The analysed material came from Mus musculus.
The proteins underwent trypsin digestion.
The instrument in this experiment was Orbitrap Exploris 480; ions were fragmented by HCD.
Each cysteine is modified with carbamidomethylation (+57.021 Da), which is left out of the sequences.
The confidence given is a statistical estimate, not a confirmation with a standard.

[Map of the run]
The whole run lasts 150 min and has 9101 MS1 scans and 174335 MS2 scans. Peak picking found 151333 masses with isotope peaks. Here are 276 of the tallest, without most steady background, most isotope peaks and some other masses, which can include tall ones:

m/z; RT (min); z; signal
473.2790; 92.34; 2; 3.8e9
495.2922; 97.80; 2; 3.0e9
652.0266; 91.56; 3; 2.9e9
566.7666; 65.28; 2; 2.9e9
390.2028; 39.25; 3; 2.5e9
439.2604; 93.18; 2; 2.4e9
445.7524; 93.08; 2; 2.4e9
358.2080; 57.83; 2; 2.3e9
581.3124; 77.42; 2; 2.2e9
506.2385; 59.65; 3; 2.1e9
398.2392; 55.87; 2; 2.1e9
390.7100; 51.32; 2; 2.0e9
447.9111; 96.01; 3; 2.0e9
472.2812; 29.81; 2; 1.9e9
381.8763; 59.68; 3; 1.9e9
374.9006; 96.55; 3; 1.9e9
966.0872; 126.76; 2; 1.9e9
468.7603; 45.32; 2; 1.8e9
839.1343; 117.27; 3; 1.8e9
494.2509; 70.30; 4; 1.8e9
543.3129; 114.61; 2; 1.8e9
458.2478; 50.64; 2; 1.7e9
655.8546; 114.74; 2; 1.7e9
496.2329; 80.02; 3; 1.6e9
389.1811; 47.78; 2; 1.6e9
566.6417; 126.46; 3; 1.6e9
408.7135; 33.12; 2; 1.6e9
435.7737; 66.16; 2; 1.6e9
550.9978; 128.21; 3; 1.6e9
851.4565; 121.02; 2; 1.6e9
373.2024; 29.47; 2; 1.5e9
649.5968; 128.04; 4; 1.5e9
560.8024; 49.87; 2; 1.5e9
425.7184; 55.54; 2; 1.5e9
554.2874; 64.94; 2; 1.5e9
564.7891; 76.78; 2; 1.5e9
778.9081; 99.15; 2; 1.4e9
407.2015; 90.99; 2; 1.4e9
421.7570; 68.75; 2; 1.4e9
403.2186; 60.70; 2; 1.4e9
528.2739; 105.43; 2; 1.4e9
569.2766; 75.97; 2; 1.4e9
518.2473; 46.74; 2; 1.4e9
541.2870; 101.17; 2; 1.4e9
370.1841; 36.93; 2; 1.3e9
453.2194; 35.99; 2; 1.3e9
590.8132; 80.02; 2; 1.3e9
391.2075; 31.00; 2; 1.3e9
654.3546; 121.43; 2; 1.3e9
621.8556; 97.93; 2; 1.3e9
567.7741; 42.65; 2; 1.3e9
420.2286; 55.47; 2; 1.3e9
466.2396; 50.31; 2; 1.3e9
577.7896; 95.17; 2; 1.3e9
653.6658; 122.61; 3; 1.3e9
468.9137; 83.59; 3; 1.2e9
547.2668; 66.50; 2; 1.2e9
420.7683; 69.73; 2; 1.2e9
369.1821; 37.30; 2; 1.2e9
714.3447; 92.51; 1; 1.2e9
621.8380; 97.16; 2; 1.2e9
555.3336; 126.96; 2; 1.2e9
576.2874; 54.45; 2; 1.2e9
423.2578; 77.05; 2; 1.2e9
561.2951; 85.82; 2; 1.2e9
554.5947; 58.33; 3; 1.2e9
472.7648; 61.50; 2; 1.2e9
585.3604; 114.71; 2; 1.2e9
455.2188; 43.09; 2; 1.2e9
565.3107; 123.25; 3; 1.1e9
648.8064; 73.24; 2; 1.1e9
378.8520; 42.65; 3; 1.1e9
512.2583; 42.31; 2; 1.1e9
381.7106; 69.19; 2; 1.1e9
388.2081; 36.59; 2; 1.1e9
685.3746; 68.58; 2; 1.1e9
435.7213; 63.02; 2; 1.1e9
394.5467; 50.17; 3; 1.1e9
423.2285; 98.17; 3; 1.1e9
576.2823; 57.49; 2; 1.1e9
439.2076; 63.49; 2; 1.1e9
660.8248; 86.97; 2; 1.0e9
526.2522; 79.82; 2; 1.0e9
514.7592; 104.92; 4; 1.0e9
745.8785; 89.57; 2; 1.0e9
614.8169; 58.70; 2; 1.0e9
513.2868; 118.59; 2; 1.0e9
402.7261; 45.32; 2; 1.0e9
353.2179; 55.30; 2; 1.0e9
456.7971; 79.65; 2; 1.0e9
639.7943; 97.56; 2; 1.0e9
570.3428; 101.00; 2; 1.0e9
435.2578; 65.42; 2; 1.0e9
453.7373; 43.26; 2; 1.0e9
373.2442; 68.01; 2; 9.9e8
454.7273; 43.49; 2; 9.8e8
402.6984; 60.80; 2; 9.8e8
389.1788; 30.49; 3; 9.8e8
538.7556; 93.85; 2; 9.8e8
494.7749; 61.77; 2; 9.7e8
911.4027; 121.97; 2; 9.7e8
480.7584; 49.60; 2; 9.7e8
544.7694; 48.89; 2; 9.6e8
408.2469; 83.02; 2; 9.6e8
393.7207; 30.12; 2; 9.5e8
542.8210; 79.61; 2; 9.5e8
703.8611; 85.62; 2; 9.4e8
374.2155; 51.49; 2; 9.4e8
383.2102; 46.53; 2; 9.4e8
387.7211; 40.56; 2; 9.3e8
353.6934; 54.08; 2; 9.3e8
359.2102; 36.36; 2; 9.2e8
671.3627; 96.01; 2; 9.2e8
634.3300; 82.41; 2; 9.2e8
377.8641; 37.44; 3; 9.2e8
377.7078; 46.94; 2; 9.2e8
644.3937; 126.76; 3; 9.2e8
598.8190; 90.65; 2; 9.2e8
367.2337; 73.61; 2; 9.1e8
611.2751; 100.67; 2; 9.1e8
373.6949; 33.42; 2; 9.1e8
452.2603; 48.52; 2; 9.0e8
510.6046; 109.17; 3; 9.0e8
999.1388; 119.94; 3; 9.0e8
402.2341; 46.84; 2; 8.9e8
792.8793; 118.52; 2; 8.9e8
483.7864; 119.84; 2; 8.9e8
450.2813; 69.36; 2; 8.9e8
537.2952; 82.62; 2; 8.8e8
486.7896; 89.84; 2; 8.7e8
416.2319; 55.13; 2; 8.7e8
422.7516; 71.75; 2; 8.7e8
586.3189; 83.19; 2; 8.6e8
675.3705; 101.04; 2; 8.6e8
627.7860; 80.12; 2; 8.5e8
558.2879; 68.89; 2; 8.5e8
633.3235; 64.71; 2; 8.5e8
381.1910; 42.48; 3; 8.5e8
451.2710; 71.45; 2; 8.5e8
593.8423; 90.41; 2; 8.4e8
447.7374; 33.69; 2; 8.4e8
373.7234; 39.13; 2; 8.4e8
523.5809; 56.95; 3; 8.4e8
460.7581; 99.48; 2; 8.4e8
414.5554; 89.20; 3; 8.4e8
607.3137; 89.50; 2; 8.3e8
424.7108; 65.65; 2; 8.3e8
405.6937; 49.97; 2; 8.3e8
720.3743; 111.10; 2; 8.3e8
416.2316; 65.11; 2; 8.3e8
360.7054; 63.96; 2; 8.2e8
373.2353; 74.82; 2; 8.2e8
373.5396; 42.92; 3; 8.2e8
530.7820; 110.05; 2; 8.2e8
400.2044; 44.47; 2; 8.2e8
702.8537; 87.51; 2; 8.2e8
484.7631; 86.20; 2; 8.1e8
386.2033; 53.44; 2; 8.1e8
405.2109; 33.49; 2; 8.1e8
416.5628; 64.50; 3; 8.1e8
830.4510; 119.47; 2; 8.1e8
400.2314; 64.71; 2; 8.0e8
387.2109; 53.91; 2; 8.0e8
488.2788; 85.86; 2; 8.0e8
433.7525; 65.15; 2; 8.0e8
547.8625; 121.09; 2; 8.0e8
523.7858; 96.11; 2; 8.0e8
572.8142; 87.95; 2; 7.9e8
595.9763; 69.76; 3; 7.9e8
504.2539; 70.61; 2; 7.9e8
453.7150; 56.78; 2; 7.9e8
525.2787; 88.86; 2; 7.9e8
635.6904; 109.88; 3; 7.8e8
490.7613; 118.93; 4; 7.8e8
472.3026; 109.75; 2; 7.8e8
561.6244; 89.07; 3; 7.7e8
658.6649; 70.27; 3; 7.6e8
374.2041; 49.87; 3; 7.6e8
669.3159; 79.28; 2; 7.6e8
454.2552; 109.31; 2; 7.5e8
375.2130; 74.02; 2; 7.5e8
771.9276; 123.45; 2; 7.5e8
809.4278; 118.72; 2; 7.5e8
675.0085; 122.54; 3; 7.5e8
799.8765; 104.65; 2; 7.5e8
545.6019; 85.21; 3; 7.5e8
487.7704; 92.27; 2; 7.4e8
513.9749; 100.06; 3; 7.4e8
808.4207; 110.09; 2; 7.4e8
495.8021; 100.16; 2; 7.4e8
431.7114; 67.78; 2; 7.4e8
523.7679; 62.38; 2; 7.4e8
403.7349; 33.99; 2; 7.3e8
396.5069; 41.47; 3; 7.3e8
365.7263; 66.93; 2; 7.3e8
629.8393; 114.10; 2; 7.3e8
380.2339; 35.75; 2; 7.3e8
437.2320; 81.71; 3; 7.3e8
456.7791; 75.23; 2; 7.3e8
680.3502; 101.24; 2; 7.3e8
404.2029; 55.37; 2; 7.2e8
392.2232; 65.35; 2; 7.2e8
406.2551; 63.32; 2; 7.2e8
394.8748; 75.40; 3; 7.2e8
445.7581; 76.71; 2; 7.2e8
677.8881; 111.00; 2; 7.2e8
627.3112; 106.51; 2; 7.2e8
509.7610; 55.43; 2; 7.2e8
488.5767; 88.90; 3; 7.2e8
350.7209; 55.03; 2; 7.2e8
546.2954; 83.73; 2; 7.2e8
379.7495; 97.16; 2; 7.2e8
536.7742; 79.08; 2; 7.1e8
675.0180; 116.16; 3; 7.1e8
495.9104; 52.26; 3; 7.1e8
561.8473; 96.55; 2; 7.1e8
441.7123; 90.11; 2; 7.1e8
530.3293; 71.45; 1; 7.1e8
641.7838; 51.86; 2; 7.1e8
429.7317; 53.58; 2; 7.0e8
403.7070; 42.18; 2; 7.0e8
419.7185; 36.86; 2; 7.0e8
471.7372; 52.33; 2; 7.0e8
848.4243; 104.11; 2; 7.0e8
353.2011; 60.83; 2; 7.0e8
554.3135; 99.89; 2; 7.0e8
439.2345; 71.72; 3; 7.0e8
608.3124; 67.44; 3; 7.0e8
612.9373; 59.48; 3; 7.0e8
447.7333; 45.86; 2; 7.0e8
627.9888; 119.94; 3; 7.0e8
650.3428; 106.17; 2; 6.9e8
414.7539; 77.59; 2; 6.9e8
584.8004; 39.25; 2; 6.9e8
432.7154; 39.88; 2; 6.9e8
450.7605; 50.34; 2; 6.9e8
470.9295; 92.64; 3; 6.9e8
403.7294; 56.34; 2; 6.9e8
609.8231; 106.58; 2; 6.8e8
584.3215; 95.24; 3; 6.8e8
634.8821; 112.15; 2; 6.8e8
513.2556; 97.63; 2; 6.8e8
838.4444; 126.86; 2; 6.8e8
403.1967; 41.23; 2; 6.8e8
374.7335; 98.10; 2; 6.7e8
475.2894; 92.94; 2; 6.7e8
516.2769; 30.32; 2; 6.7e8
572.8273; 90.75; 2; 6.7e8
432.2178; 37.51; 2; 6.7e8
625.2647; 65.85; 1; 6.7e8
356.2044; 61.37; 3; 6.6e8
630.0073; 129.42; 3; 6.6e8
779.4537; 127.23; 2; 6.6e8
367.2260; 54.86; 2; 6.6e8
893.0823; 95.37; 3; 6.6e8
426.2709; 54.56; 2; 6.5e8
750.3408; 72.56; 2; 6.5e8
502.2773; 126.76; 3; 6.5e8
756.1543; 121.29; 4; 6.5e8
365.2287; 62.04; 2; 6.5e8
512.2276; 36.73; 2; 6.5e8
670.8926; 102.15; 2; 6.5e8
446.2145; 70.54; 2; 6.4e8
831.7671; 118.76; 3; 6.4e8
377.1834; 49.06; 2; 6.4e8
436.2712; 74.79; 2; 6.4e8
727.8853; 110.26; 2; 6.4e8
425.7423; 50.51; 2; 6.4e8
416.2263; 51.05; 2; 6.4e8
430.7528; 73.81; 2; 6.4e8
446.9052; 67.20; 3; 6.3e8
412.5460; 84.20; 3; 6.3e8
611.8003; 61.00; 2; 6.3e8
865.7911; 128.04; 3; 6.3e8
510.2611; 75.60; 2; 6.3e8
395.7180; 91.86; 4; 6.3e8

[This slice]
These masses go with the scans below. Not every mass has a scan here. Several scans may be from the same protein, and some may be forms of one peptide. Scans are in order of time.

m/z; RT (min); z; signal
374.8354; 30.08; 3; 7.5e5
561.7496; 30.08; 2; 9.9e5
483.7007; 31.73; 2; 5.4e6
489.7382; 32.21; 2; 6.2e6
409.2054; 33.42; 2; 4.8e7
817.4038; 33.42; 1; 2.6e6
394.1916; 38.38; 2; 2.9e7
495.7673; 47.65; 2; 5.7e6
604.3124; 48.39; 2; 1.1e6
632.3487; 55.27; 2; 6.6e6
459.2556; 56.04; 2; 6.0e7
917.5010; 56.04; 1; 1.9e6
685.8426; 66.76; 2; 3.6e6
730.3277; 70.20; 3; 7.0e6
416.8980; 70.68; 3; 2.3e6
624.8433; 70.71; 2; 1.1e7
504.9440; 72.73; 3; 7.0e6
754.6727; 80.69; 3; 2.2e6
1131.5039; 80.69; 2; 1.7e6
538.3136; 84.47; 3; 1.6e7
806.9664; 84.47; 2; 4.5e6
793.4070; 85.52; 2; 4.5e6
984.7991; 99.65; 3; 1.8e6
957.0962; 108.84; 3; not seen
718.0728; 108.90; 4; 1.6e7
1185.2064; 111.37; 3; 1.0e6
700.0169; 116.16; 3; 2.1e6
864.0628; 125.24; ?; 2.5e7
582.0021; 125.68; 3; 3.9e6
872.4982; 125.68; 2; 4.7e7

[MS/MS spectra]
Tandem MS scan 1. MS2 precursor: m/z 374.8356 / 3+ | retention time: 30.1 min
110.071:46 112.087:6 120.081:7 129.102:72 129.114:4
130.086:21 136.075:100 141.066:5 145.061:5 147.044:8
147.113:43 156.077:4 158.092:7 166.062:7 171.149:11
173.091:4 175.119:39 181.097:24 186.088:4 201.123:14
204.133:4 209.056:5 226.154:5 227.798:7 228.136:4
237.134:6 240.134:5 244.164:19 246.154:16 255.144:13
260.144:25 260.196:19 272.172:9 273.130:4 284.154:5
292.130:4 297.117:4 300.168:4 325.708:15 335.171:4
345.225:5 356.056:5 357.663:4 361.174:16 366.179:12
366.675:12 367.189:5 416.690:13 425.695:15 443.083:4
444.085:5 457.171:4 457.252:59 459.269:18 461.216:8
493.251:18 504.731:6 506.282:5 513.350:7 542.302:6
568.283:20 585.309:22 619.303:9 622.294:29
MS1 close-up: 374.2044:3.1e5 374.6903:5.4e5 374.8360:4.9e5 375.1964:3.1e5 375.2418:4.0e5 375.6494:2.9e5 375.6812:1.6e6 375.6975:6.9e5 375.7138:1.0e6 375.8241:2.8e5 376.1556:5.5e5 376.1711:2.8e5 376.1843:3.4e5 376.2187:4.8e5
Top candidate: NSAESDGMRR 90%
Protein: Xaa-Pro aminopeptidase 1 (Xpnpep1, Q6P1B1)
Identified fragments: imm. R-NH3 = 112.087; imm. R = 129.114; y1-NH3+ = 158.092; y1+ = 175.119; y4++ = 260.144; y6++ = 361.174; y7-H2O++ = 416.690; y7++ = 425.695; y8++ = 461.216; y9++ = 504.731

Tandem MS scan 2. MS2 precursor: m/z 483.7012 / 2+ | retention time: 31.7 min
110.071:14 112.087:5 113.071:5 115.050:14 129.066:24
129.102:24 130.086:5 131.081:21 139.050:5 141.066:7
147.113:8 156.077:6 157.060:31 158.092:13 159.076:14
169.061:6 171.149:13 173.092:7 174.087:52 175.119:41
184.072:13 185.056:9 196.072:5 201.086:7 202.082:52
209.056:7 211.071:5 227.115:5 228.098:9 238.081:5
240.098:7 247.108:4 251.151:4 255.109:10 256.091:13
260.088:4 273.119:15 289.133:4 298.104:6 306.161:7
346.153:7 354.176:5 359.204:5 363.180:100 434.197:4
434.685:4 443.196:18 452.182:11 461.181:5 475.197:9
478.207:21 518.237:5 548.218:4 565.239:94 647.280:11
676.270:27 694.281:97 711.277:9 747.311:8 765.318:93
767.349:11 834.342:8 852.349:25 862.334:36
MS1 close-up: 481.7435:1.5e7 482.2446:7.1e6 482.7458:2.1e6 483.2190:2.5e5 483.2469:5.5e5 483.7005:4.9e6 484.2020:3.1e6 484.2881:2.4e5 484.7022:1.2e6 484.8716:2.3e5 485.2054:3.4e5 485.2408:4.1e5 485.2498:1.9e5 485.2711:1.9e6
Top candidate: NSAESDGMR 99%
Protein: Xaa-Pro aminopeptidase 1 (Xpnpep1, Q6P1B1)
Identified fragments: imm. R-NH3 = 112.087; internal-SA-CO = 131.081; internal-SA-H2O = 141.066; y1-NH3+ = 158.092; internal-SA = 159.076; internal-AE-CO = 173.092; a2+ = 174.087; y1+ = 175.119; b2-H2O+ = 184.072; b2-NH3+ = 185.056; internal-AE = 201.086; b2+ = 202.082; b3-H2O+ = 255.109; b3-NH3+ = 256.091; internal-SDG = 260.088; b3+ = 273.119; y2-NH3+ = 289.133; y2+ = 306.161; y3-NH3+ = 346.153; y3+ = 363.180; y4-NH3+ = 461.181; y4+ = 478.207; y5-NH3+ = 548.218; y5+ = 565.239; y6-H2O+ = 676.270; y6+ = 694.281; y7-H2O+ = 747.311; y7+ = 765.318; y8-H2O+ = 834.342; y8+ = 852.349

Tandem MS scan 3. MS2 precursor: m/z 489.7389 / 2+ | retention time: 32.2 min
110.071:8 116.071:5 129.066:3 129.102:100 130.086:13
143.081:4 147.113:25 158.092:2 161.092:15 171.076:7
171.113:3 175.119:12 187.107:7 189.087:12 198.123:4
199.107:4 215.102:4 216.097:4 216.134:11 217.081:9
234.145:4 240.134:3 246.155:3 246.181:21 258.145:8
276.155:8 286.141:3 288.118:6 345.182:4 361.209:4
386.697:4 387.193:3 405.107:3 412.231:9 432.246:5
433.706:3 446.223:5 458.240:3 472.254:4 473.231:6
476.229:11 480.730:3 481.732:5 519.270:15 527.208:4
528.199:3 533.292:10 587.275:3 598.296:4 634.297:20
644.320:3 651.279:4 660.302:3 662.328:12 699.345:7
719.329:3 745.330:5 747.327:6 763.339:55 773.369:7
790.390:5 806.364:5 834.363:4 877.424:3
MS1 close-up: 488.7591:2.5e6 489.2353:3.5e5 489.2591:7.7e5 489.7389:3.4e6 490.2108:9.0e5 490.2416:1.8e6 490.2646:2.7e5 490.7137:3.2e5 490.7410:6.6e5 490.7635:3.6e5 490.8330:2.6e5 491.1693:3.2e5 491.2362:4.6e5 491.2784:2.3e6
Top candidate: TSQETADVK 99%
Protein: Nuclear pore complex protein Nup93 (Nup93, Q8BJ71)
Identified fragments: y1-H2O+ = 129.102; y1-NH3+ = 130.086; y1+ = 147.113; a2+ = 161.092; b2-H2O+ = 171.076; b2+ = 189.087; y2+ = 246.181; y5-H2O++ = 258.145; internal-ADV = 286.141; internal-TAD = 288.118; y3+ = 361.209; y7-H2O++ = 386.697; y4+ = 432.246; precursor-H2O++ = 480.730; y5+ = 533.292; y6-H2O+ = 644.320; y6+ = 662.328; y7-NH3+ = 773.369; y7+ = 790.390; y8+ = 877.424

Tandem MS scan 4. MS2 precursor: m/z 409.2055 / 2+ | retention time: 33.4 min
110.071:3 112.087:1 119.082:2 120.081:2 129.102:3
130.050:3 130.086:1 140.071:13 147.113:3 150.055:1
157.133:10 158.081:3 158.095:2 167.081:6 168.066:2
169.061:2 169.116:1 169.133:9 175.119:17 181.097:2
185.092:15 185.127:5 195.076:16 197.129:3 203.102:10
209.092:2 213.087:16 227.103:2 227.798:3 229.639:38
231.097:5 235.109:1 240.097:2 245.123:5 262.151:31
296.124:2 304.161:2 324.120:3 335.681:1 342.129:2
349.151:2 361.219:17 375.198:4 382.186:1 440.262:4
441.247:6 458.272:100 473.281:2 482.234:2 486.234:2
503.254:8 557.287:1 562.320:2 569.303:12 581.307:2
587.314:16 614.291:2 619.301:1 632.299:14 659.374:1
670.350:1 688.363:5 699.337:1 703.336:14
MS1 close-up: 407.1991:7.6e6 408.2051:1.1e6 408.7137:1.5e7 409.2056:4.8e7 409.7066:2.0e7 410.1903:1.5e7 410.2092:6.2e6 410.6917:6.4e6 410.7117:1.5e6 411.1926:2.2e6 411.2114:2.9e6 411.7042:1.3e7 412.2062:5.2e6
Top candidate: ETEPVSR 99%
Protein: Xaa-Pro aminopeptidase 1 (Xpnpep1, Q6P1B1)
Identified fragments: imm. R-NH3 = 112.087; y1-NH3+ = 158.095; internal-PV-CO = 169.133; y1+ = 175.119; internal-PV = 197.129; a2+ = 203.102; internal-EP-H2O = 209.092; b2-H2O+ = 213.087; internal-EP = 227.103; y4++ = 229.639; b2+ = 231.097; y2-NH3+ = 245.123; y2+ = 262.151; y6-H2O++ = 335.681; b3-H2O+ = 342.129; y3+ = 361.219; y4-H2O+ = 440.262; y4-NH3+ = 441.247; y4+ = 458.272; y5-H2O+ = 569.303; y5+ = 587.314; y6-H2O+ = 670.350; y6+ = 688.363

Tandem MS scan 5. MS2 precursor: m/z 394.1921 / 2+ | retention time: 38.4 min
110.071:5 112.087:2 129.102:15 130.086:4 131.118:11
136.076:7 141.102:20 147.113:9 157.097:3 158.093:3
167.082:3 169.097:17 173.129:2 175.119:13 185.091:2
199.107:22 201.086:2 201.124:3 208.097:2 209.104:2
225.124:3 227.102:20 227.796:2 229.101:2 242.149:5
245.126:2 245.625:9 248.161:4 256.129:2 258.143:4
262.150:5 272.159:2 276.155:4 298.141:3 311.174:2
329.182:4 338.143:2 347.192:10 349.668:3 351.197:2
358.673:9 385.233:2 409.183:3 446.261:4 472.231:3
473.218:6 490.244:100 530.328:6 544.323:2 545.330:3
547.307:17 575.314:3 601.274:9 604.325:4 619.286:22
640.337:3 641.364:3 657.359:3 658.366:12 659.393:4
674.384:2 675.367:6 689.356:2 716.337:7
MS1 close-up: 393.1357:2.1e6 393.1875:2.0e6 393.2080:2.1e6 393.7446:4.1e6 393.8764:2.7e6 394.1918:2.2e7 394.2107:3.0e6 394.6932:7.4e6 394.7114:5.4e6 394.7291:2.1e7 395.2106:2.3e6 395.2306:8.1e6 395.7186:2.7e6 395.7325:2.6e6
Top candidate: APEPMSR 95%
Protein: Septin-9 (Septin9, Q80UG5)
Identified fragments: imm. R-NH3 = 112.087; a2+ = 141.102; y1-NH3+ = 158.093; b2+ = 169.097; y1+ = 175.119; internal-PE-CO = 199.107; internal-PE = 227.102; internal-PM = 229.101; y2-NH3+ = 245.126; y4++ = 245.625; y2+ = 262.150; b3+ = 298.141; y6-H2O++ = 349.668; y6++ = 358.673; y4-H2O+ = 472.231; y4-NH3+ = 473.218; y4+ = 490.244; y5-H2O+ = 601.274; y5+ = 619.286; y6+ = 716.337

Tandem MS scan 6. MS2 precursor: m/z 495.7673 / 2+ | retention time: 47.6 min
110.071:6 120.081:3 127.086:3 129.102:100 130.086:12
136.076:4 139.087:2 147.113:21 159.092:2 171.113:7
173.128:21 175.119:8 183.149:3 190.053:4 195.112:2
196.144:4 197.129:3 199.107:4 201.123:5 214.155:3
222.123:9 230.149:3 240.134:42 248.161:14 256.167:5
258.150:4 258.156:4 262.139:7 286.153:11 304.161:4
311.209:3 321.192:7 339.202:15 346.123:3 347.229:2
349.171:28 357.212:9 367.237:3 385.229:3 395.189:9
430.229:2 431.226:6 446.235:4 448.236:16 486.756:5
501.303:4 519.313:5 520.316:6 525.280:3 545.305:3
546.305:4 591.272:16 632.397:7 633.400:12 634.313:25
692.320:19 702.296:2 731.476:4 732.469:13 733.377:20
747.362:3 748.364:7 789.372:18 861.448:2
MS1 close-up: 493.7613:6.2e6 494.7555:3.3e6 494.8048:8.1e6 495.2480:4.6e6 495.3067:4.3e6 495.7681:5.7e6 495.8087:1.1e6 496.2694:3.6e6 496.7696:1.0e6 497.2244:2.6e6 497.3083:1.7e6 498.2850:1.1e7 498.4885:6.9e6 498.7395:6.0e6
Top candidate: EKVWVSDK 99%
Protein: Xaa-Pro aminopeptidase 1 (Xpnpep1, Q6P1B1)
Identified fragments: y1-H2O+ = 129.102; y1-NH3+ = 130.086; y1+ = 147.113; imm. W = 159.092; a2+ = 230.149; b2-H2O+ = 240.134; y2+ = 262.139; b3-H2O+ = 339.202; y3+ = 349.171; b3+ = 357.212; y4-H2O+ = 430.229; y4+ = 448.236; precursor-H2O++ = 486.756; b4-H2O+ = 525.280; y5+ = 634.313; y6+ = 733.377

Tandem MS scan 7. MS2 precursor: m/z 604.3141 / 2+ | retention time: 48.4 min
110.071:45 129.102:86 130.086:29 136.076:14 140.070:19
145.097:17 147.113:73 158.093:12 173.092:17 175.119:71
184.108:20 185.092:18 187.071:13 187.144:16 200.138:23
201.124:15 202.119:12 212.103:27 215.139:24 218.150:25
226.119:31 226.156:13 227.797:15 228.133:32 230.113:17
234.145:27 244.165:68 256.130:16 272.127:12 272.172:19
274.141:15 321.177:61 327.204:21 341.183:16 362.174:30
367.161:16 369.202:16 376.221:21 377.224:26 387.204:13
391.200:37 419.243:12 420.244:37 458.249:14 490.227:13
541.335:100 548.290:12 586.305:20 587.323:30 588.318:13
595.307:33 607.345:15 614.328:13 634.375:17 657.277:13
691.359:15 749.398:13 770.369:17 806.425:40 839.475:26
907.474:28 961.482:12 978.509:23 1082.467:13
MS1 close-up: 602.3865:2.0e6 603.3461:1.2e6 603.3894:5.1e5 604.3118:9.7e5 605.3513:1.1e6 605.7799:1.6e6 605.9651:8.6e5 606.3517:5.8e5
Top candidate: QTATGDTIVSSK 99%
Protein: Ribosome-releasing factor 2, mitochondrial (Gfm2, Q8R2Q4)
Identified fragments: y1-H2O+ = 129.102; y1-NH3+ = 130.086; y1+ = 147.113; a2+ = 202.119; b2-H2O+ = 212.103; b2+ = 230.113; y2+ = 234.145; internal-TAT-H2O = 256.130; internal-TAT = 274.141; y3+ = 321.177; y4+ = 420.244; precursor-H2O++ = 595.307; y6+ = 634.375; b7-H2O+ = 657.277; y7+ = 749.398; b8-H2O+ = 770.369; y8+ = 806.425; y9+ = 907.474; y10-NH3+ = 961.482; y10+ = 978.509

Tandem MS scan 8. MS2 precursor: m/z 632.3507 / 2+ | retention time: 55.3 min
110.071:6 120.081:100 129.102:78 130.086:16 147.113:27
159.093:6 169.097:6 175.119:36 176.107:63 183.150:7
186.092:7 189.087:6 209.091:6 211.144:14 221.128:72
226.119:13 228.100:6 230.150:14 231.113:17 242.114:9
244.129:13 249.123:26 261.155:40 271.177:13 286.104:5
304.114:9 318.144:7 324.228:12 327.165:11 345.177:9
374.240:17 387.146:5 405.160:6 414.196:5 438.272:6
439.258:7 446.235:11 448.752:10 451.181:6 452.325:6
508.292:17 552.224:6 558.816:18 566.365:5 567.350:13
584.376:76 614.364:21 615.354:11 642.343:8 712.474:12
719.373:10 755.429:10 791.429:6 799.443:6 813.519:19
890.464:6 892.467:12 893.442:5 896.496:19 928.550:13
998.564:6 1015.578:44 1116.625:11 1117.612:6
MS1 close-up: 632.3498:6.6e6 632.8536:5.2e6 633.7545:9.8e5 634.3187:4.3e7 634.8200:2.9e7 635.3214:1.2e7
Top candidate: FTSDTKPIINK 99%
Protein: Nuclear pore complex protein Nup93 (Nup93, Q8BJ71)
Identified fragments: imm. F = 120.081; y1-H2O+ = 129.102; y1-NH3+ = 130.086; y1+ = 147.113; internal-PI-CO = 183.150; internal-TS = 189.087; internal-PI = 211.144; a2+ = 221.128; internal-TK = 230.150; b2-H2O+ = 231.113; y2-NH3+ = 244.129; b2+ = 249.123; y2+ = 261.155; internal-TSD-H2O = 286.104; internal-TSD = 304.114; b3-H2O+ = 318.144; internal-PII = 324.228; internal-DTK-H2O = 327.165; internal-DTK = 345.177; y3+ = 374.240; internal-TSDT = 405.160; internal-PIIN = 438.272; b4+ = 451.181; internal-KPII = 452.325; y9++ = 508.292; y10++ = 558.816; y5-NH3+ = 567.350; y5+ = 584.376; y6+ = 712.474; y7+ = 813.519; b8+ = 890.464; y8+ = 928.550; y9+ = 1015.578; y10+ = 1116.625

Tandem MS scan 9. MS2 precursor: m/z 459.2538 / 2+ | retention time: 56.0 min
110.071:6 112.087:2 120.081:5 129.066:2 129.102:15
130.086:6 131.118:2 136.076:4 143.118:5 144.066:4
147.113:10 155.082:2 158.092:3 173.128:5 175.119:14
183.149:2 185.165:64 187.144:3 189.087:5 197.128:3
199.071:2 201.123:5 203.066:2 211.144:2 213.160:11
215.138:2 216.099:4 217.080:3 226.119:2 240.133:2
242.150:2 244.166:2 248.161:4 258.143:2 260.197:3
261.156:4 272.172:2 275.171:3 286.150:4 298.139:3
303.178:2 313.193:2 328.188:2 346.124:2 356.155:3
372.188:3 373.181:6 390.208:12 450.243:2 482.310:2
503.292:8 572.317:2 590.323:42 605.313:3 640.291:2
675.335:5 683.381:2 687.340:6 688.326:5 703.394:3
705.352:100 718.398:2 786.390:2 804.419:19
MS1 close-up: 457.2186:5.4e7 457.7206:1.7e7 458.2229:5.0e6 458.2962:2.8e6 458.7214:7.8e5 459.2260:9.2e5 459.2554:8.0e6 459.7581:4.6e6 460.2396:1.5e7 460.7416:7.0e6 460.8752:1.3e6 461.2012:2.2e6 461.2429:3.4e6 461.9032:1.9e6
Top candidate: LVDSLSQR 99%
Protein: Septin-9 (Septin9, Q80UG5)
Identified fragments: imm. R-NH3 = 112.087; y1-NH3+ = 158.092; internal-SL-CO = 173.128; y1+ = 175.119; a2+ = 185.165; internal-SL = 201.123; internal-DS = 203.066; b2+ = 213.160; internal-SQ = 216.099; y2-NH3+ = 286.150; y2+ = 303.178; b3+ = 328.188; y3-NH3+ = 373.181; y3+ = 390.208; y4+ = 503.292; y5-H2O+ = 572.317; y5+ = 590.323; y6-H2O+ = 687.340; y6-NH3+ = 688.326; y6+ = 705.352; y7+ = 804.419

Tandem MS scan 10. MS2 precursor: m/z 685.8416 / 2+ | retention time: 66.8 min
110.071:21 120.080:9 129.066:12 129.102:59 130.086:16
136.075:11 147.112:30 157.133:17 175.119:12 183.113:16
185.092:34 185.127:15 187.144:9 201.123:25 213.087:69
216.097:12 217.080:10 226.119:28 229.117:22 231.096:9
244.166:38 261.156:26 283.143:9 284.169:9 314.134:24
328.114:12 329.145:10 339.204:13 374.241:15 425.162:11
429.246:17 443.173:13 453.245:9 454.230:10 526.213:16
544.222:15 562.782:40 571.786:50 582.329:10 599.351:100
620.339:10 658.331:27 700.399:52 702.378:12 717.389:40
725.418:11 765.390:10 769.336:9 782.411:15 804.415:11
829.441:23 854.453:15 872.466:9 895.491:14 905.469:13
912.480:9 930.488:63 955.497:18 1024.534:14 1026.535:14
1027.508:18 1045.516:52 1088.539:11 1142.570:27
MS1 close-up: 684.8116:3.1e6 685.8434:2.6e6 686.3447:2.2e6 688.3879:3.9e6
Top candidate: LDPDTETPQLNK 99%
Protein: G2 and S phase-expressed protein 1 (Gtse1, Q8R080)
Identified fragments: y1-H2O+ = 129.102; y1-NH3+ = 130.086; y1+ = 147.112; internal-DP-CO = 185.092; a2+ = 201.123; internal-DP = 213.087; internal-DT = 217.080; internal-PQ = 226.119; b2+ = 229.117; internal-TE = 231.096; y2+ = 261.156; internal-PDT = 314.134; internal-DPD = 328.114; internal-PQL = 339.204; y3+ = 374.241; internal-PQLN = 453.245; internal-PDTET = 544.222; y10-H2O++ = 562.782; y10++ = 571.786; y5-NH3+ = 582.329; y5+ = 599.351; y6+ = 700.399; y7+ = 829.441; y8-H2O+ = 912.480; y8+ = 930.488; y9-H2O+ = 1027.508; y9+ = 1045.516; y10+ = 1142.570

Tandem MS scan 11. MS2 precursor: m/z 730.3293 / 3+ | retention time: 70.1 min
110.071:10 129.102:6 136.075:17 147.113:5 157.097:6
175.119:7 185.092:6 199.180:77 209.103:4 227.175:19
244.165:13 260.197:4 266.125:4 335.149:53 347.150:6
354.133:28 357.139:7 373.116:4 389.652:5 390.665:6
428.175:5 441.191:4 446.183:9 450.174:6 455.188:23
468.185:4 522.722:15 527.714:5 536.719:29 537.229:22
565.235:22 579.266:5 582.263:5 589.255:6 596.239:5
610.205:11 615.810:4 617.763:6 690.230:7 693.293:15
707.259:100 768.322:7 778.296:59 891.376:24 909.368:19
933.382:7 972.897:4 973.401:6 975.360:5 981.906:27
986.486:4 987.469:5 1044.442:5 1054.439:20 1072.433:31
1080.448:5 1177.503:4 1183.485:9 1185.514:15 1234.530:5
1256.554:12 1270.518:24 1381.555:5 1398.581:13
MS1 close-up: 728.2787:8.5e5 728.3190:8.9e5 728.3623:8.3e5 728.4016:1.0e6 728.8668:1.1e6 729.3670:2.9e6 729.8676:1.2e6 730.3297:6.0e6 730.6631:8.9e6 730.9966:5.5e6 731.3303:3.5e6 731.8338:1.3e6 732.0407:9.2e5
Top candidate: IIPSGDAHQSEYIAPCDCR 99%
Protein: Xaa-Pro aminopeptidase 1 (Xpnpep1, Q6P1B1)
Identified fragments: imm. H = 110.071; imm. Y = 136.075; internal-PS-CO = 157.097; y1+ = 175.119; internal-PS = 185.092; a2+ = 199.180; internal-AH = 209.103; b2+ = 227.175; internal-HQ = 266.125; y2+ = 335.149; y5++ = 354.133; internal-PSGD = 357.139; internal-PCD = 373.116; y6++ = 389.652; internal-PSGDA = 428.175; y3+ = 450.174; internal-PSGDAH = 565.235; y4+ = 610.205; y5-NH3+ = 690.230; y5+ = 707.259; y12++ = 768.322; y6+ = 778.296; y7+ = 891.376; y16++ = 933.382; y17-H2O++ = 972.897; y17-NH3++ = 973.401; y17++ = 981.906; y8+ = 1054.439; y9+ = 1183.485; y10+ = 1270.518; y11-NH3+ = 1381.555; y11+ = 1398.581

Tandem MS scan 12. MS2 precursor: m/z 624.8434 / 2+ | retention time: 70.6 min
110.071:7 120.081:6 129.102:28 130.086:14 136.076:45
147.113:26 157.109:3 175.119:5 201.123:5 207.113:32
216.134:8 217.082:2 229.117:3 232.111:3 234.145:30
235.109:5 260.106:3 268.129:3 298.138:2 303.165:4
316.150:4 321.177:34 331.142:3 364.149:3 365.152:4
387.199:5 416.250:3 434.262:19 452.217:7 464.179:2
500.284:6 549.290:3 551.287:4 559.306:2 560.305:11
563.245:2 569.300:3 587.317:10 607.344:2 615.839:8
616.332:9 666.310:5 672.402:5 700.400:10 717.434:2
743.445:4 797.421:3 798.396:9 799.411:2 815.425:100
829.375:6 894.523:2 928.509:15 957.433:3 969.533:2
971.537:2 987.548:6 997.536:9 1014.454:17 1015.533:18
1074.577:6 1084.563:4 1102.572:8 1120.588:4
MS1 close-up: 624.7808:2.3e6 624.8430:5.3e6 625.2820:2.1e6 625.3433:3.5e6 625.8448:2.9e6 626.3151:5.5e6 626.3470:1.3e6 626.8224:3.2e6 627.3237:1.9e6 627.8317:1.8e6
Top candidate: RTEISIDISSK 99%
Protein: Septin-9 (Septin9, Q80UG5)
Identified fragments: y1-H2O+ = 129.102; y1-NH3+ = 130.086; y1+ = 147.113; internal-IS = 201.123; y2-H2O+ = 216.134; internal-ID = 229.117; y2+ = 234.145; internal-SID-H2O = 298.138; y3-H2O+ = 303.165; internal-SID = 316.150; y3+ = 321.177; b3+ = 387.199; y4-H2O+ = 416.250; y4+ = 434.262; b4+ = 500.284; y5+ = 549.290; b5-H2O+ = 569.300; b5+ = 587.317; precursor-H2O++ = 615.839; precursor-NH3++ = 616.332; a6+ = 672.402; b6+ = 700.400; b7-H2O+ = 797.421; b7-NH3+ = 798.396; b7+ = 815.425; b8+ = 928.509; a9+ = 987.548; b9-H2O+ = 997.536; b9+ = 1015.533; y10-H2O+ = 1074.577; b10-H2O+ = 1084.563; b10+ = 1102.572
Apparently also in the isolation window: AYGGAYDVMSSK (2+, m/z 624.78): b2+ = 235.109; y4+ = 452.217; y5+ = 551.287; y6+ = 666.310; y7+ = 829.375; y9+ = 957.433; y10+ = 1014.454

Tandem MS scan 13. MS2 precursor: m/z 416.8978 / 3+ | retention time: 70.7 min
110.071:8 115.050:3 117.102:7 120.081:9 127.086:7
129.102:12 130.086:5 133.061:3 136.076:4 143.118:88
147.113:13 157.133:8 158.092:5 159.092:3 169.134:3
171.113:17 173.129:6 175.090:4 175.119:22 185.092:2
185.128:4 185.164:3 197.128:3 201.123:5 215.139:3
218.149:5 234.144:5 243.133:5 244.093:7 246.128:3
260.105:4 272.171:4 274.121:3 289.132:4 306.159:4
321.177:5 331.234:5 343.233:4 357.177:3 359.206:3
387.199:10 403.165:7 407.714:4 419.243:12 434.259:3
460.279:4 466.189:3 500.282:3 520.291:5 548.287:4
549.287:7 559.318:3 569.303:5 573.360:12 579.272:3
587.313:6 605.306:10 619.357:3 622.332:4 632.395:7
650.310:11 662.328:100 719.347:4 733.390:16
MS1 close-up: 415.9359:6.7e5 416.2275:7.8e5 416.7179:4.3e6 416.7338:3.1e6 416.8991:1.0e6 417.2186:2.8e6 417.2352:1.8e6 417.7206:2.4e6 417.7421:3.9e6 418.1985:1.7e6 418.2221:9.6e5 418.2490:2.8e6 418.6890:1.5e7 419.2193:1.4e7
The same neutral mass as scan 12, at another charge and at about the same time. Recurring here: scan 12's b3+, b4+, b5+, y1+, y2+, y3+, y4+ and y5+.
Top candidate: RTEISIDISSK 90%
Protein: Septin-9 (Septin9, Q80UG5)
Identified fragments: y1-H2O+ = 129.102; y1-NH3+ = 130.086; y1+ = 147.113; y2+ = 234.144; y3+ = 321.177; a3+ = 359.206; b3+ = 387.199; y4+ = 434.259; b4+ = 500.282; y5+ = 549.287; a5+ = 559.318; b5-H2O+ = 569.303; b5+ = 587.313

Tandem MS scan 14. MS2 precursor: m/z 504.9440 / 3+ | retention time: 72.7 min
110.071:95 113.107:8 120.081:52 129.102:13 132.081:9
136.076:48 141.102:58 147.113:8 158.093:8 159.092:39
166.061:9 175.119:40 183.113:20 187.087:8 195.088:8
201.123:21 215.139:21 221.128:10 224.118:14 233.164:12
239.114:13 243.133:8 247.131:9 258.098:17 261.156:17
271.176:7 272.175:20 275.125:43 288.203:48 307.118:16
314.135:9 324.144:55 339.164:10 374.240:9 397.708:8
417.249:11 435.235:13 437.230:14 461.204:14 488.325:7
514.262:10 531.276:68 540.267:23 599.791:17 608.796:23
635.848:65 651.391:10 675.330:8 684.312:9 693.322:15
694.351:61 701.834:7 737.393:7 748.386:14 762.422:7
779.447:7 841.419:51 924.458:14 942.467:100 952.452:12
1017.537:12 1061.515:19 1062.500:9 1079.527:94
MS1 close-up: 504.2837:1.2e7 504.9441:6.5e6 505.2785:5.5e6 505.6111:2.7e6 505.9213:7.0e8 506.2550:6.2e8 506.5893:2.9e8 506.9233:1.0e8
Top candidate: LEPRPSVAEVPYR 90%
Protein: Septin-9 (Septin9, Q80UG5)
Identified fragments: imm. Y = 136.076; y1-NH3+ = 158.093; y1+ = 175.119; a2+ = 215.139; b2+ = 243.133; y3+ = 435.235; y11++ = 635.848; b7+ = 779.447; y9+ = 1017.537

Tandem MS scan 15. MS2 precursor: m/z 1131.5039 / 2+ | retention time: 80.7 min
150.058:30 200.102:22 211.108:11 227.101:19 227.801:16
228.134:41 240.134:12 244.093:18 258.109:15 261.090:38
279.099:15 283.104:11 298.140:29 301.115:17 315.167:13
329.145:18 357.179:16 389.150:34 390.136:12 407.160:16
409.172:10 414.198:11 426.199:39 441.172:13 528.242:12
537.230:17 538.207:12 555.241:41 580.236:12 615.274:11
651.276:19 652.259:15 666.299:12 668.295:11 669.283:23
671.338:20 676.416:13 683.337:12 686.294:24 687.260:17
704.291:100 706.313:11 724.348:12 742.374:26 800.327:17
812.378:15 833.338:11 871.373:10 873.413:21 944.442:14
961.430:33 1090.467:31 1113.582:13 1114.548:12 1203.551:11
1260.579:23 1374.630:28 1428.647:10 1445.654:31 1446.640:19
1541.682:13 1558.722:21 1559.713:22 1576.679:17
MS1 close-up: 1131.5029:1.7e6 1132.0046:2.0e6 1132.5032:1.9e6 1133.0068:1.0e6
Top candidate: LNEGNSAMANGIEKEPEAQEM 99%
Protein: Septin-9 (Septin9, Q80UG5)
Identified fragments: y1+ = 150.058; internal-AQ = 200.102; b2-NH3+ = 211.108; internal-EP = 227.101; b2+ = 228.134; internal-NE = 244.093; internal-QE = 258.109; y2-H2O+ = 261.090; y2+ = 279.099; internal-NEG-H2O = 283.104; internal-PEA = 298.140; internal-NEG = 301.115; internal-EAQ = 329.145; b3+ = 357.179; y3-H2O+ = 389.150; y3-NH3+ = 390.136; y3+ = 407.160; b4+ = 414.198; internal-PEAQ = 426.199; b5+ = 528.242; internal-PEAQE = 555.241; b6+ = 615.274; b7-H2O+ = 668.295; b7-NH3+ = 669.283; y6-H2O+ = 686.294; y6-NH3+ = 687.260; y6+ = 704.291; b8-NH3+ = 800.327; y7+ = 833.338; b9-NH3+ = 871.373; y8+ = 961.430; y9+ = 1090.467; y10+ = 1203.551; y11+ = 1260.579; y12+ = 1374.630; y13-NH3+ = 1428.647; y13+ = 1445.654; b15-NH3+ = 1541.682; b15+ = 1558.722; b15+ isotope = 1559.713; y14+ = 1576.679

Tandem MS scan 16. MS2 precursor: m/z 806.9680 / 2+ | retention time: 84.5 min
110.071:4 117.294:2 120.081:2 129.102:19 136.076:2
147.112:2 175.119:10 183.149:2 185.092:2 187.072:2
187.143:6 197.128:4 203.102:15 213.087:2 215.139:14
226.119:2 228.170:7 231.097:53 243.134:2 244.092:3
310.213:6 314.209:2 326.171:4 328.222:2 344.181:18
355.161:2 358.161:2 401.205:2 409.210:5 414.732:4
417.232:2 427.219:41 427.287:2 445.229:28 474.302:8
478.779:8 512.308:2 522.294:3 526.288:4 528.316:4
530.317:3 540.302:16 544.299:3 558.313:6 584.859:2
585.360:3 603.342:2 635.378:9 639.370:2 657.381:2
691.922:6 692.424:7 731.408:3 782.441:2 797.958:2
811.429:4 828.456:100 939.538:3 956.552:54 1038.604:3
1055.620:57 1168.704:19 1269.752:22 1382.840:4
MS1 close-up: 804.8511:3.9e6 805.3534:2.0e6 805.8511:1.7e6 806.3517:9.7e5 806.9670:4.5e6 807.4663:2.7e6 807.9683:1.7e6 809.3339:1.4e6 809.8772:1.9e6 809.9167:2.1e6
Top candidate: TEITIVKPQESVLR 99%
Protein: Septin-9 (Septin9, Q80UG5)
Identified fragments: y1+ = 175.119; internal-IT-CO = 187.143; internal-IT-H2O = 197.128; a2+ = 203.102; b2-H2O+ = 213.087; internal-IT = 215.139; internal-PQ = 226.119; internal-VK = 228.170; b2+ = 231.097; internal-EI = 243.134; internal-ITI-H2O = 310.213; internal-TIV = 314.209; b3-H2O+ = 326.171; internal-ITI = 328.222; b3+ = 344.181; internal-PQE = 355.161; y7++ = 414.732; a4+ = 417.232; b4-H2O+ = 427.219; b4+ = 445.229; y4+ = 474.302; y8++ = 478.779; y9++ = 528.316; a5+ = 530.317; b5-H2O+ = 540.302; b5+ = 558.313; y10++ = 584.859; y10++ isotope = 585.360; y5+ = 603.342; y11++ = 635.378; b6-H2O+ = 639.370; b6+ = 657.381; y12++ = 691.922; y12++ isotope = 692.424; y6+ = 731.408; precursor-H2O++ = 797.958; y7-NH3+ = 811.429; y7+ = 828.456; y8+ = 956.552; y9+ = 1055.620; y10+ = 1168.704; y11+ = 1269.752; y12+ = 1382.840

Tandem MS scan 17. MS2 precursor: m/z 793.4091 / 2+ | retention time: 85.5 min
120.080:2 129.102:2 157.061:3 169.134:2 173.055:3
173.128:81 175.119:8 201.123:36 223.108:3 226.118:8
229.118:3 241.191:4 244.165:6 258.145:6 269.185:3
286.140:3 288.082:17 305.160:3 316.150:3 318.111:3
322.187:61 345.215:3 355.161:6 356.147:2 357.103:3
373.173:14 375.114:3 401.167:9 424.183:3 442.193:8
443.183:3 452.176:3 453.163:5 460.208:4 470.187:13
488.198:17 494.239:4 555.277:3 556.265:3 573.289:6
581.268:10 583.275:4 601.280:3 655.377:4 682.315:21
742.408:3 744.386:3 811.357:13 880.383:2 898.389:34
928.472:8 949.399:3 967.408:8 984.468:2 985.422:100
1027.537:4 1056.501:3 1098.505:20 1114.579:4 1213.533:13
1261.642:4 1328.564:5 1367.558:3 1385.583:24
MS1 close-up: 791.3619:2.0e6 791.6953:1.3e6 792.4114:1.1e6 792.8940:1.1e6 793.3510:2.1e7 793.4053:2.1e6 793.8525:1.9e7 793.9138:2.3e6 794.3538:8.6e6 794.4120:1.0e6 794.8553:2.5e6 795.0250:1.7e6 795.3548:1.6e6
Top candidate: VPQFSVGESPGGVTPK 90%
Protein: G2 and S phase-expressed protein 1 (Gtse1, Q8R080)
Identified fragments: imm. F = 120.080; y1-H2O+ = 129.102; a2+ = 169.134; y2+ = 244.165; y3+ = 345.215; y7+ = 655.377; y8+ = 742.408; y10+ = 928.472; y11+ = 1027.537; y12+ = 1114.579; y13+ = 1261.642
Apparently also in the isolation window: SLGDDISSETSGDFR (2+, m/z 793.35): y1+ = 175.119; b2+ = 201.123; b3+ = 258.145; y2+ = 322.187; b4+ = 373.173; b5+ = 488.198; y4+ = 494.239; y5+ = 581.268; b6+ = 601.280; y6+ = 682.315; y7+ = 811.357; y8+ = 898.389; y9+ = 985.422; y10+ = 1098.505; y11+ = 1213.533; y12+ = 1328.564; y13+ = 1385.583

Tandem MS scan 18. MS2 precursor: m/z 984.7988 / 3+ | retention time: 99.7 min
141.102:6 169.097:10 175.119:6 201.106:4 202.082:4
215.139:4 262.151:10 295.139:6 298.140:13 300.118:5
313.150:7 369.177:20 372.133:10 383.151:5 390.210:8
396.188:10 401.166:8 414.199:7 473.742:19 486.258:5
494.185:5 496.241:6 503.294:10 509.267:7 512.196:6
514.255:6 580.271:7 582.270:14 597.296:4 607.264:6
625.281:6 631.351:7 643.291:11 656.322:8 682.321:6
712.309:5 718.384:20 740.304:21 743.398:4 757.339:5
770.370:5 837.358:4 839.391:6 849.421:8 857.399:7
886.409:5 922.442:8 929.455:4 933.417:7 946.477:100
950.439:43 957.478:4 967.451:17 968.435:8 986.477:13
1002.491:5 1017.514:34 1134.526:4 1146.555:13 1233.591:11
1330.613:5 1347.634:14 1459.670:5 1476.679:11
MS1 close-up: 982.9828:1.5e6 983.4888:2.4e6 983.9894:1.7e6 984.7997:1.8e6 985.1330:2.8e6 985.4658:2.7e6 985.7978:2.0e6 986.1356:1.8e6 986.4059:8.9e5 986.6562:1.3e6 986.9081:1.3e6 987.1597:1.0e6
Top candidate: PAEAPNCPLPSQTLENSEAPMSQLQSR 99%
Protein: Septin-9 (Septin9, Q80UG5)
Identified fragments: a2+ = 141.102; b2+ = 169.097; y1+ = 175.119; internal-NS = 202.082; internal-TL = 215.139; y2+ = 262.151; internal-PSQ-H2O = 295.139; b3+ = 298.140; internal-PSQ = 313.150; b4+ = 369.177; internal-PNC = 372.133; y3+ = 390.210; internal-PSQT = 414.199; y8++ = 473.742; y4+ = 503.294; b6+ = 580.271; internal-PNCPL = 582.270; y5+ = 631.351; internal-PSQTLE = 656.322; a7+ = 712.309; y6+ = 718.384; b7+ = 740.304; b8+ = 837.358; y7+ = 849.421; a9+ = 922.442; y8-NH3+ = 929.455; b9-NH3+ = 933.417; y8+ = 946.477; b9+ = 950.439; y9+ = 1017.514; b11+ = 1134.526; y10+ = 1146.555; y11+ = 1233.591; y12-NH3+ = 1330.613; y12+ = 1347.634; y13+ = 1476.679

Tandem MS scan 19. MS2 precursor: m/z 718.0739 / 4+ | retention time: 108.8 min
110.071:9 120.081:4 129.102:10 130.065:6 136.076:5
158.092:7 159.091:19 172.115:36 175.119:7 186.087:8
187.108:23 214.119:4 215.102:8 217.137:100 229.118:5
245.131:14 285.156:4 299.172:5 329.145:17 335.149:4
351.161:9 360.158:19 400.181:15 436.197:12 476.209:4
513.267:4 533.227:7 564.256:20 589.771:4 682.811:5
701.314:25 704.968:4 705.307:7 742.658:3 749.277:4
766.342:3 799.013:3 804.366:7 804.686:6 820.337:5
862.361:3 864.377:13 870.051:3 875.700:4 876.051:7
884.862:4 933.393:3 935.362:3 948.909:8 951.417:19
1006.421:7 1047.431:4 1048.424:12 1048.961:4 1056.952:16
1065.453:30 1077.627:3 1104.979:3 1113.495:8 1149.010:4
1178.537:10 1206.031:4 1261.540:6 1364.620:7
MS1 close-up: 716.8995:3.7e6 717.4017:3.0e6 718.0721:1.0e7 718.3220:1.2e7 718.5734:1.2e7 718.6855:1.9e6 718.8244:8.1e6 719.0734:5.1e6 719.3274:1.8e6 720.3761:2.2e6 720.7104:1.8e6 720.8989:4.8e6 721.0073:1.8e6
Top candidate: MIDVNALTDKECDWLNSYHQTCR 99%
Protein: Xaa-Pro aminopeptidase 1 (Xpnpep1, Q6P1B1)
Identified fragments: imm. H = 110.071; imm. Y = 136.076; y1-NH3+ = 158.092; imm. W = 159.091; y1+ = 175.119; internal-NA = 186.087; internal-DV-CO = 187.108; internal-VN = 214.119; internal-DV = 215.102; a2+ = 217.137; internal-ID = 229.118; b2+ = 245.131; internal-VNA = 285.156; internal-NAL = 299.172; internal-DVN = 329.145; y2+ = 335.149; y5++ = 351.161; b3+ = 360.158; internal-DVNA = 400.181; y3+ = 436.197; y7++ = 476.209; y8++ = 533.227; y4+ = 564.256; y9++ = 589.771; y10++ = 682.811; y5+ = 701.314; y16+++ = 704.968; y16+++ isotope = 705.307; y17+++ = 742.658; y18+++ = 766.342; y12++ = 820.337; y6+ = 864.377; y13++ = 884.862; y7-H2O+ = 933.393; y14++ = 948.909; y7+ = 951.417; y15++ = 1006.421; y8-NH3+ = 1048.424; y16++ = 1056.952; y8+ = 1065.453; y17-NH3++ = 1104.979; y17++ = 1113.495; y18++ = 1149.010; y9+ = 1178.537; y19++ = 1206.031; y10+ = 1364.620

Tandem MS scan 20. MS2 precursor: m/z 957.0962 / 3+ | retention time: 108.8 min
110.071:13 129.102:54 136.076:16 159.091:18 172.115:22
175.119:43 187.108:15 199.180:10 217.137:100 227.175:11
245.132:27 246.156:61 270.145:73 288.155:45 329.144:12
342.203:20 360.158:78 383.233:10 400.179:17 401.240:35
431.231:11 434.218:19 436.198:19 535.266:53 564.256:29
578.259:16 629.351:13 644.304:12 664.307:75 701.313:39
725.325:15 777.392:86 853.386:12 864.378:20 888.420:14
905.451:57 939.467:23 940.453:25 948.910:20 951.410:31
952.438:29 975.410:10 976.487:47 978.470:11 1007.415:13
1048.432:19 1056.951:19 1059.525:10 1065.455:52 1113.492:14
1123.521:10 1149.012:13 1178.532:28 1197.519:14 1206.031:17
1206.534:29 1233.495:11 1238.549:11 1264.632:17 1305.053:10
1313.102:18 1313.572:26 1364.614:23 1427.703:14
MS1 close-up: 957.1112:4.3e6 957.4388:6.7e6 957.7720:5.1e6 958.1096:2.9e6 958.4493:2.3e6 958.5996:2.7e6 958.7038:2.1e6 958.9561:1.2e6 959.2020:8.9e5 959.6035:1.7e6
The same neutral mass as scan 19, at another charge and at about the same time. The peaks in common include that scan's y8+, y9+, y10+, y14++, y16++, y17++, y18++ and y19++.
Top candidate: MIDVNALTDKECDWLNSYHQTCR 99%
Protein: Xaa-Pro aminopeptidase 1 (Xpnpep1, Q6P1B1)
Identified fragments: imm. H = 110.071; imm. Y = 136.076; imm. W = 159.091; y1+ = 175.119; a2+ = 217.137; b2+ = 245.132; internal-DVN = 329.144; b3+ = 360.158; y3+ = 436.198; y4+ = 564.256; b6+ = 644.304; y5+ = 701.313; y6+ = 864.378; y14++ = 948.910; y7+ = 951.410; y8-NH3+ = 1048.432; y16++ = 1056.951; y8+ = 1065.455; y17++ = 1113.492; y18++ = 1149.012; y9+ = 1178.532; y19-NH3++ = 1197.519; y19++ = 1206.031; y19++ isotope = 1206.534; y10+ = 1364.614

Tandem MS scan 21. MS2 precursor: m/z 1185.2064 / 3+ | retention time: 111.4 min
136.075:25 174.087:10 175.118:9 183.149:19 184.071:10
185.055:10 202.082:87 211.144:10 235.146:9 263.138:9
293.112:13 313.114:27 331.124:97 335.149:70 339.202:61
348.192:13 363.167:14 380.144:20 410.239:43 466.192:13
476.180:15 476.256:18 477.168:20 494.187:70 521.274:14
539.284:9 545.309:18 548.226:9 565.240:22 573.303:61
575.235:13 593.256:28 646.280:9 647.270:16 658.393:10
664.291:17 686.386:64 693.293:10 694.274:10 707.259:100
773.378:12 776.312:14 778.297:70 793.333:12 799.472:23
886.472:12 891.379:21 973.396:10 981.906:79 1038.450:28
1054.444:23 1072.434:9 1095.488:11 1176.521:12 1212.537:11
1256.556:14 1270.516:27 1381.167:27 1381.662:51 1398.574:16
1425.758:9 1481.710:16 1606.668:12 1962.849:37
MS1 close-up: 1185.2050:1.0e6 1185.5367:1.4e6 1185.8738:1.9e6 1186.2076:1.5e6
Relative to scan 11, this peptide measures about 1364.63 Da heavier. Shared peaks include that scan's y2+, y5+, y6+, y7+, y8+, y10+, y11+ and y17++.
Top candidate: NSEYVAEPIQAYIIPSGDAHQSEYIAPCDCR 99%
Protein: Xaa-Pro aminopeptidase 1 (Xpnpep1, Q6P1B1)
Identified fragments: imm. Y = 136.075; a2+ = 174.087; y1+ = 175.118; internal-PI-CO = 183.149; b2-H2O+ = 184.071; b2-NH3+ = 185.055; b2+ = 202.082; internal-PI = 211.144; internal-YV-CO = 235.146; internal-YV = 263.138; internal-EY = 293.112; b3-H2O+ = 313.114; b3+ = 331.124; y2+ = 335.149; internal-PIQ = 339.202; internal-AYI = 348.192; internal-QAY = 363.167; internal-SEY = 380.144; internal-PIQA = 410.239; a4+ = 466.192; b4-H2O+ = 476.180; b4+ = 494.187; internal-PSGDAH = 565.240; internal-PIQAY = 573.303; b5+ = 593.256; b6-H2O+ = 646.280; b6-NH3+ = 647.270; b6+ = 664.291; internal-PIQAYI = 686.386; y5+ = 707.259; b7-NH3+ = 776.312; y6+ = 778.297; b7+ = 793.333; y7+ = 891.379; y17-NH3++ = 973.396; y17++ = 981.906; y18++ = 1038.450; y8+ = 1054.444; y20++ = 1176.521; y10+ = 1270.516; y11+ = 1398.574; y13+ = 1606.668

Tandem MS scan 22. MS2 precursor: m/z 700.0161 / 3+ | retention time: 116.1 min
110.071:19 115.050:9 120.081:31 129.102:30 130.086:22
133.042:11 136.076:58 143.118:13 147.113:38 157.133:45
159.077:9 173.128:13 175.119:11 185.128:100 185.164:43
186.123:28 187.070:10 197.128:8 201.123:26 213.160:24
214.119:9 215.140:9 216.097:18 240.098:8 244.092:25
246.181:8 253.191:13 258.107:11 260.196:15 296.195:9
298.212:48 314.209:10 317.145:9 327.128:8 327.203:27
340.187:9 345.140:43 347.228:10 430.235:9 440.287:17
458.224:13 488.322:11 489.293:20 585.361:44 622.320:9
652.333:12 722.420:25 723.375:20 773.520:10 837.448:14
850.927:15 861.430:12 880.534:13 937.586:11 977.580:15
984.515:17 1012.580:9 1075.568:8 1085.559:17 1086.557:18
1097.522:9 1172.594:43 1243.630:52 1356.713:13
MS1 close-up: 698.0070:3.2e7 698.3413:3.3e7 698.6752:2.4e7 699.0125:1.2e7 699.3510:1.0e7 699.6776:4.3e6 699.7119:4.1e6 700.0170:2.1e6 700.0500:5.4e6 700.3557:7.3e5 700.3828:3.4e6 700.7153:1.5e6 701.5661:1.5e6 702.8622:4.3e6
Top candidate: VDVGGSEPASLSYLAFEGATK 60% or something unlisted 40%
Protein: Exosome complex component RRP40 (Exosc3, Q7TQK4), if the peptide is right
Identified fragments: imm. F = 120.081; y1-H2O+ = 129.102; y1-NH3+ = 130.086; imm. Y = 136.076; y1+ = 147.113; y6+ = 652.333; y7+ = 723.375; y10+ = 1086.557

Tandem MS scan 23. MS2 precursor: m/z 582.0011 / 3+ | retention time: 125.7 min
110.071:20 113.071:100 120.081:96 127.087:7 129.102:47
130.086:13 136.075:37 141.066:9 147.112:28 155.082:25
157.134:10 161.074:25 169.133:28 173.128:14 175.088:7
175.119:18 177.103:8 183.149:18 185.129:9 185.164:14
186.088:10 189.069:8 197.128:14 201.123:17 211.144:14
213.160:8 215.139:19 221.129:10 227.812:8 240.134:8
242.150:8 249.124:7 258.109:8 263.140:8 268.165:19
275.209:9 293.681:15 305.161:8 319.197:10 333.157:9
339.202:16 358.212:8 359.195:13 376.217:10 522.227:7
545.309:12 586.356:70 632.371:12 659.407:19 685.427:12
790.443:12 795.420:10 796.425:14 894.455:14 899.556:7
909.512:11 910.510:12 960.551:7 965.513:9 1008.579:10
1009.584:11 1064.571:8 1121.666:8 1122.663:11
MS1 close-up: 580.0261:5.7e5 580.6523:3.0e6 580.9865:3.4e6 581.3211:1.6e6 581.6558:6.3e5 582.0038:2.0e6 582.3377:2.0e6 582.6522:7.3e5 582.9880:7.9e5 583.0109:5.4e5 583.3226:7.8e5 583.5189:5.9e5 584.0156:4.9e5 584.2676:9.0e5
Top candidate: GSLTFEPLTLVPIQTK 90%
Protein: Xaa-Pro aminopeptidase 1 (Xpnpep1, Q6P1B1)
Identified fragments: imm. F = 120.081; y1-H2O+ = 129.102; y1-NH3+ = 130.086; y1+ = 147.112; b3-H2O+ = 240.134; y5++ = 293.681; internal-PIQ = 339.202; y3-H2O+ = 358.212; b4+ = 359.195; y3+ = 376.217; y5+ = 586.356; y6+ = 685.427; y8+ = 899.556

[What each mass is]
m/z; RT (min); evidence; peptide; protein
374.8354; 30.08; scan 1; NSAESDGMRR; Xpnpep1
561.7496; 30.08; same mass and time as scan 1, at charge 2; NSAESDGMRR; Xpnpep1
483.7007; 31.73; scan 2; NSAESDGMR; Xpnpep1
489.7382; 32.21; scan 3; TSQETADVK; Nup93
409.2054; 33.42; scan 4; ETEPVSR; Xpnpep1
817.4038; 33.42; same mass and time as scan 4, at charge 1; ETEPVSR; Xpnpep1
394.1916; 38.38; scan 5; APEPMSR; Septin9
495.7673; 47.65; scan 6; EKVWVSDK; Xpnpep1
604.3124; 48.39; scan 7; QTATGDTIVSSK; Gfm2
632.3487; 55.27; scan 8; FTSDTKPIINK; Nup93
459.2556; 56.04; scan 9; LVDSLSQR; Septin9
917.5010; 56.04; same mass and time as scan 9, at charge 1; LVDSLSQR; Septin9
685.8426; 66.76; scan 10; LDPDTETPQLNK; Gtse1
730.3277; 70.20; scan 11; IIPSGDAHQSEYIAPCDCR; Xpnpep1
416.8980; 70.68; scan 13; RTEISIDISSK; Septin9
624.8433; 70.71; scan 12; RTEISIDISSK; Septin9
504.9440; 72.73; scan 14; LEPRPSVAEVPYR; Septin9
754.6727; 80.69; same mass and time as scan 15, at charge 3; LNEGNSAMANGIEKEPEAQEM; Septin9
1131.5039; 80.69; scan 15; LNEGNSAMANGIEKEPEAQEM; Septin9
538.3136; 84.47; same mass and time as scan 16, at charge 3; TEITIVKPQESVLR; Septin9
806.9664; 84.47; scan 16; TEITIVKPQESVLR; Septin9
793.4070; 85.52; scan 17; VPQFSVGESPGGVTPK; Gtse1
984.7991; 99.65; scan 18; PAEAPNCPLPSQTLENSEAPMSQLQSR; Septin9
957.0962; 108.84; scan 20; MIDVNALTDKECDWLNSYHQTCR; Xpnpep1
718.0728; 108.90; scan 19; MIDVNALTDKECDWLNSYHQTCR; Xpnpep1
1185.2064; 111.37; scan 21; NSEYVAEPIQAYIIPSGDAHQSEYIAPCDCR; Xpnpep1
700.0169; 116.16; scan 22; VDVGGSEPASLSYLAFEGATK (uncertain); Exosc3, if the peptide is right
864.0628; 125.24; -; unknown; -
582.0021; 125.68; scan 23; GSLTFEPLTLVPIQTK; Xpnpep1
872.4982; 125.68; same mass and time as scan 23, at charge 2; GSLTFEPLTLVPIQTK; Xpnpep1

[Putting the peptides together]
- Scans 1, 2, 4, 6, 11, 19, 20, 21 and 23: 8 peptides of Xaa-Pro aminopeptidase 1 (Xpnpep1, Q6P1B1). These scans cover residues 19-49, 286-293, 323-332, 555-593 and 615-621 of its 623 residues.
- Scans 3 and 8: 2 peptides of Nuclear pore complex protein Nup93 (Nup93, Q8BJ71). These scans cover residues 51-59 and 601-611 of its 819 residues.
- Scans 5, 9, 12, 13, 14, 15, 16 and 18: 7 peptides of Septin-9 (Septin9, Q80UG5). These scans cover residues 77-84, 100-117, 151-164, 196-235 and 563-583 of its 583 residues.
- Scans 10 and 17: 2 peptides of G2 and S phase-expressed protein 1 (Gtse1, Q8R080). These scans cover residues 414-425 and 452-467 of its 741 residues.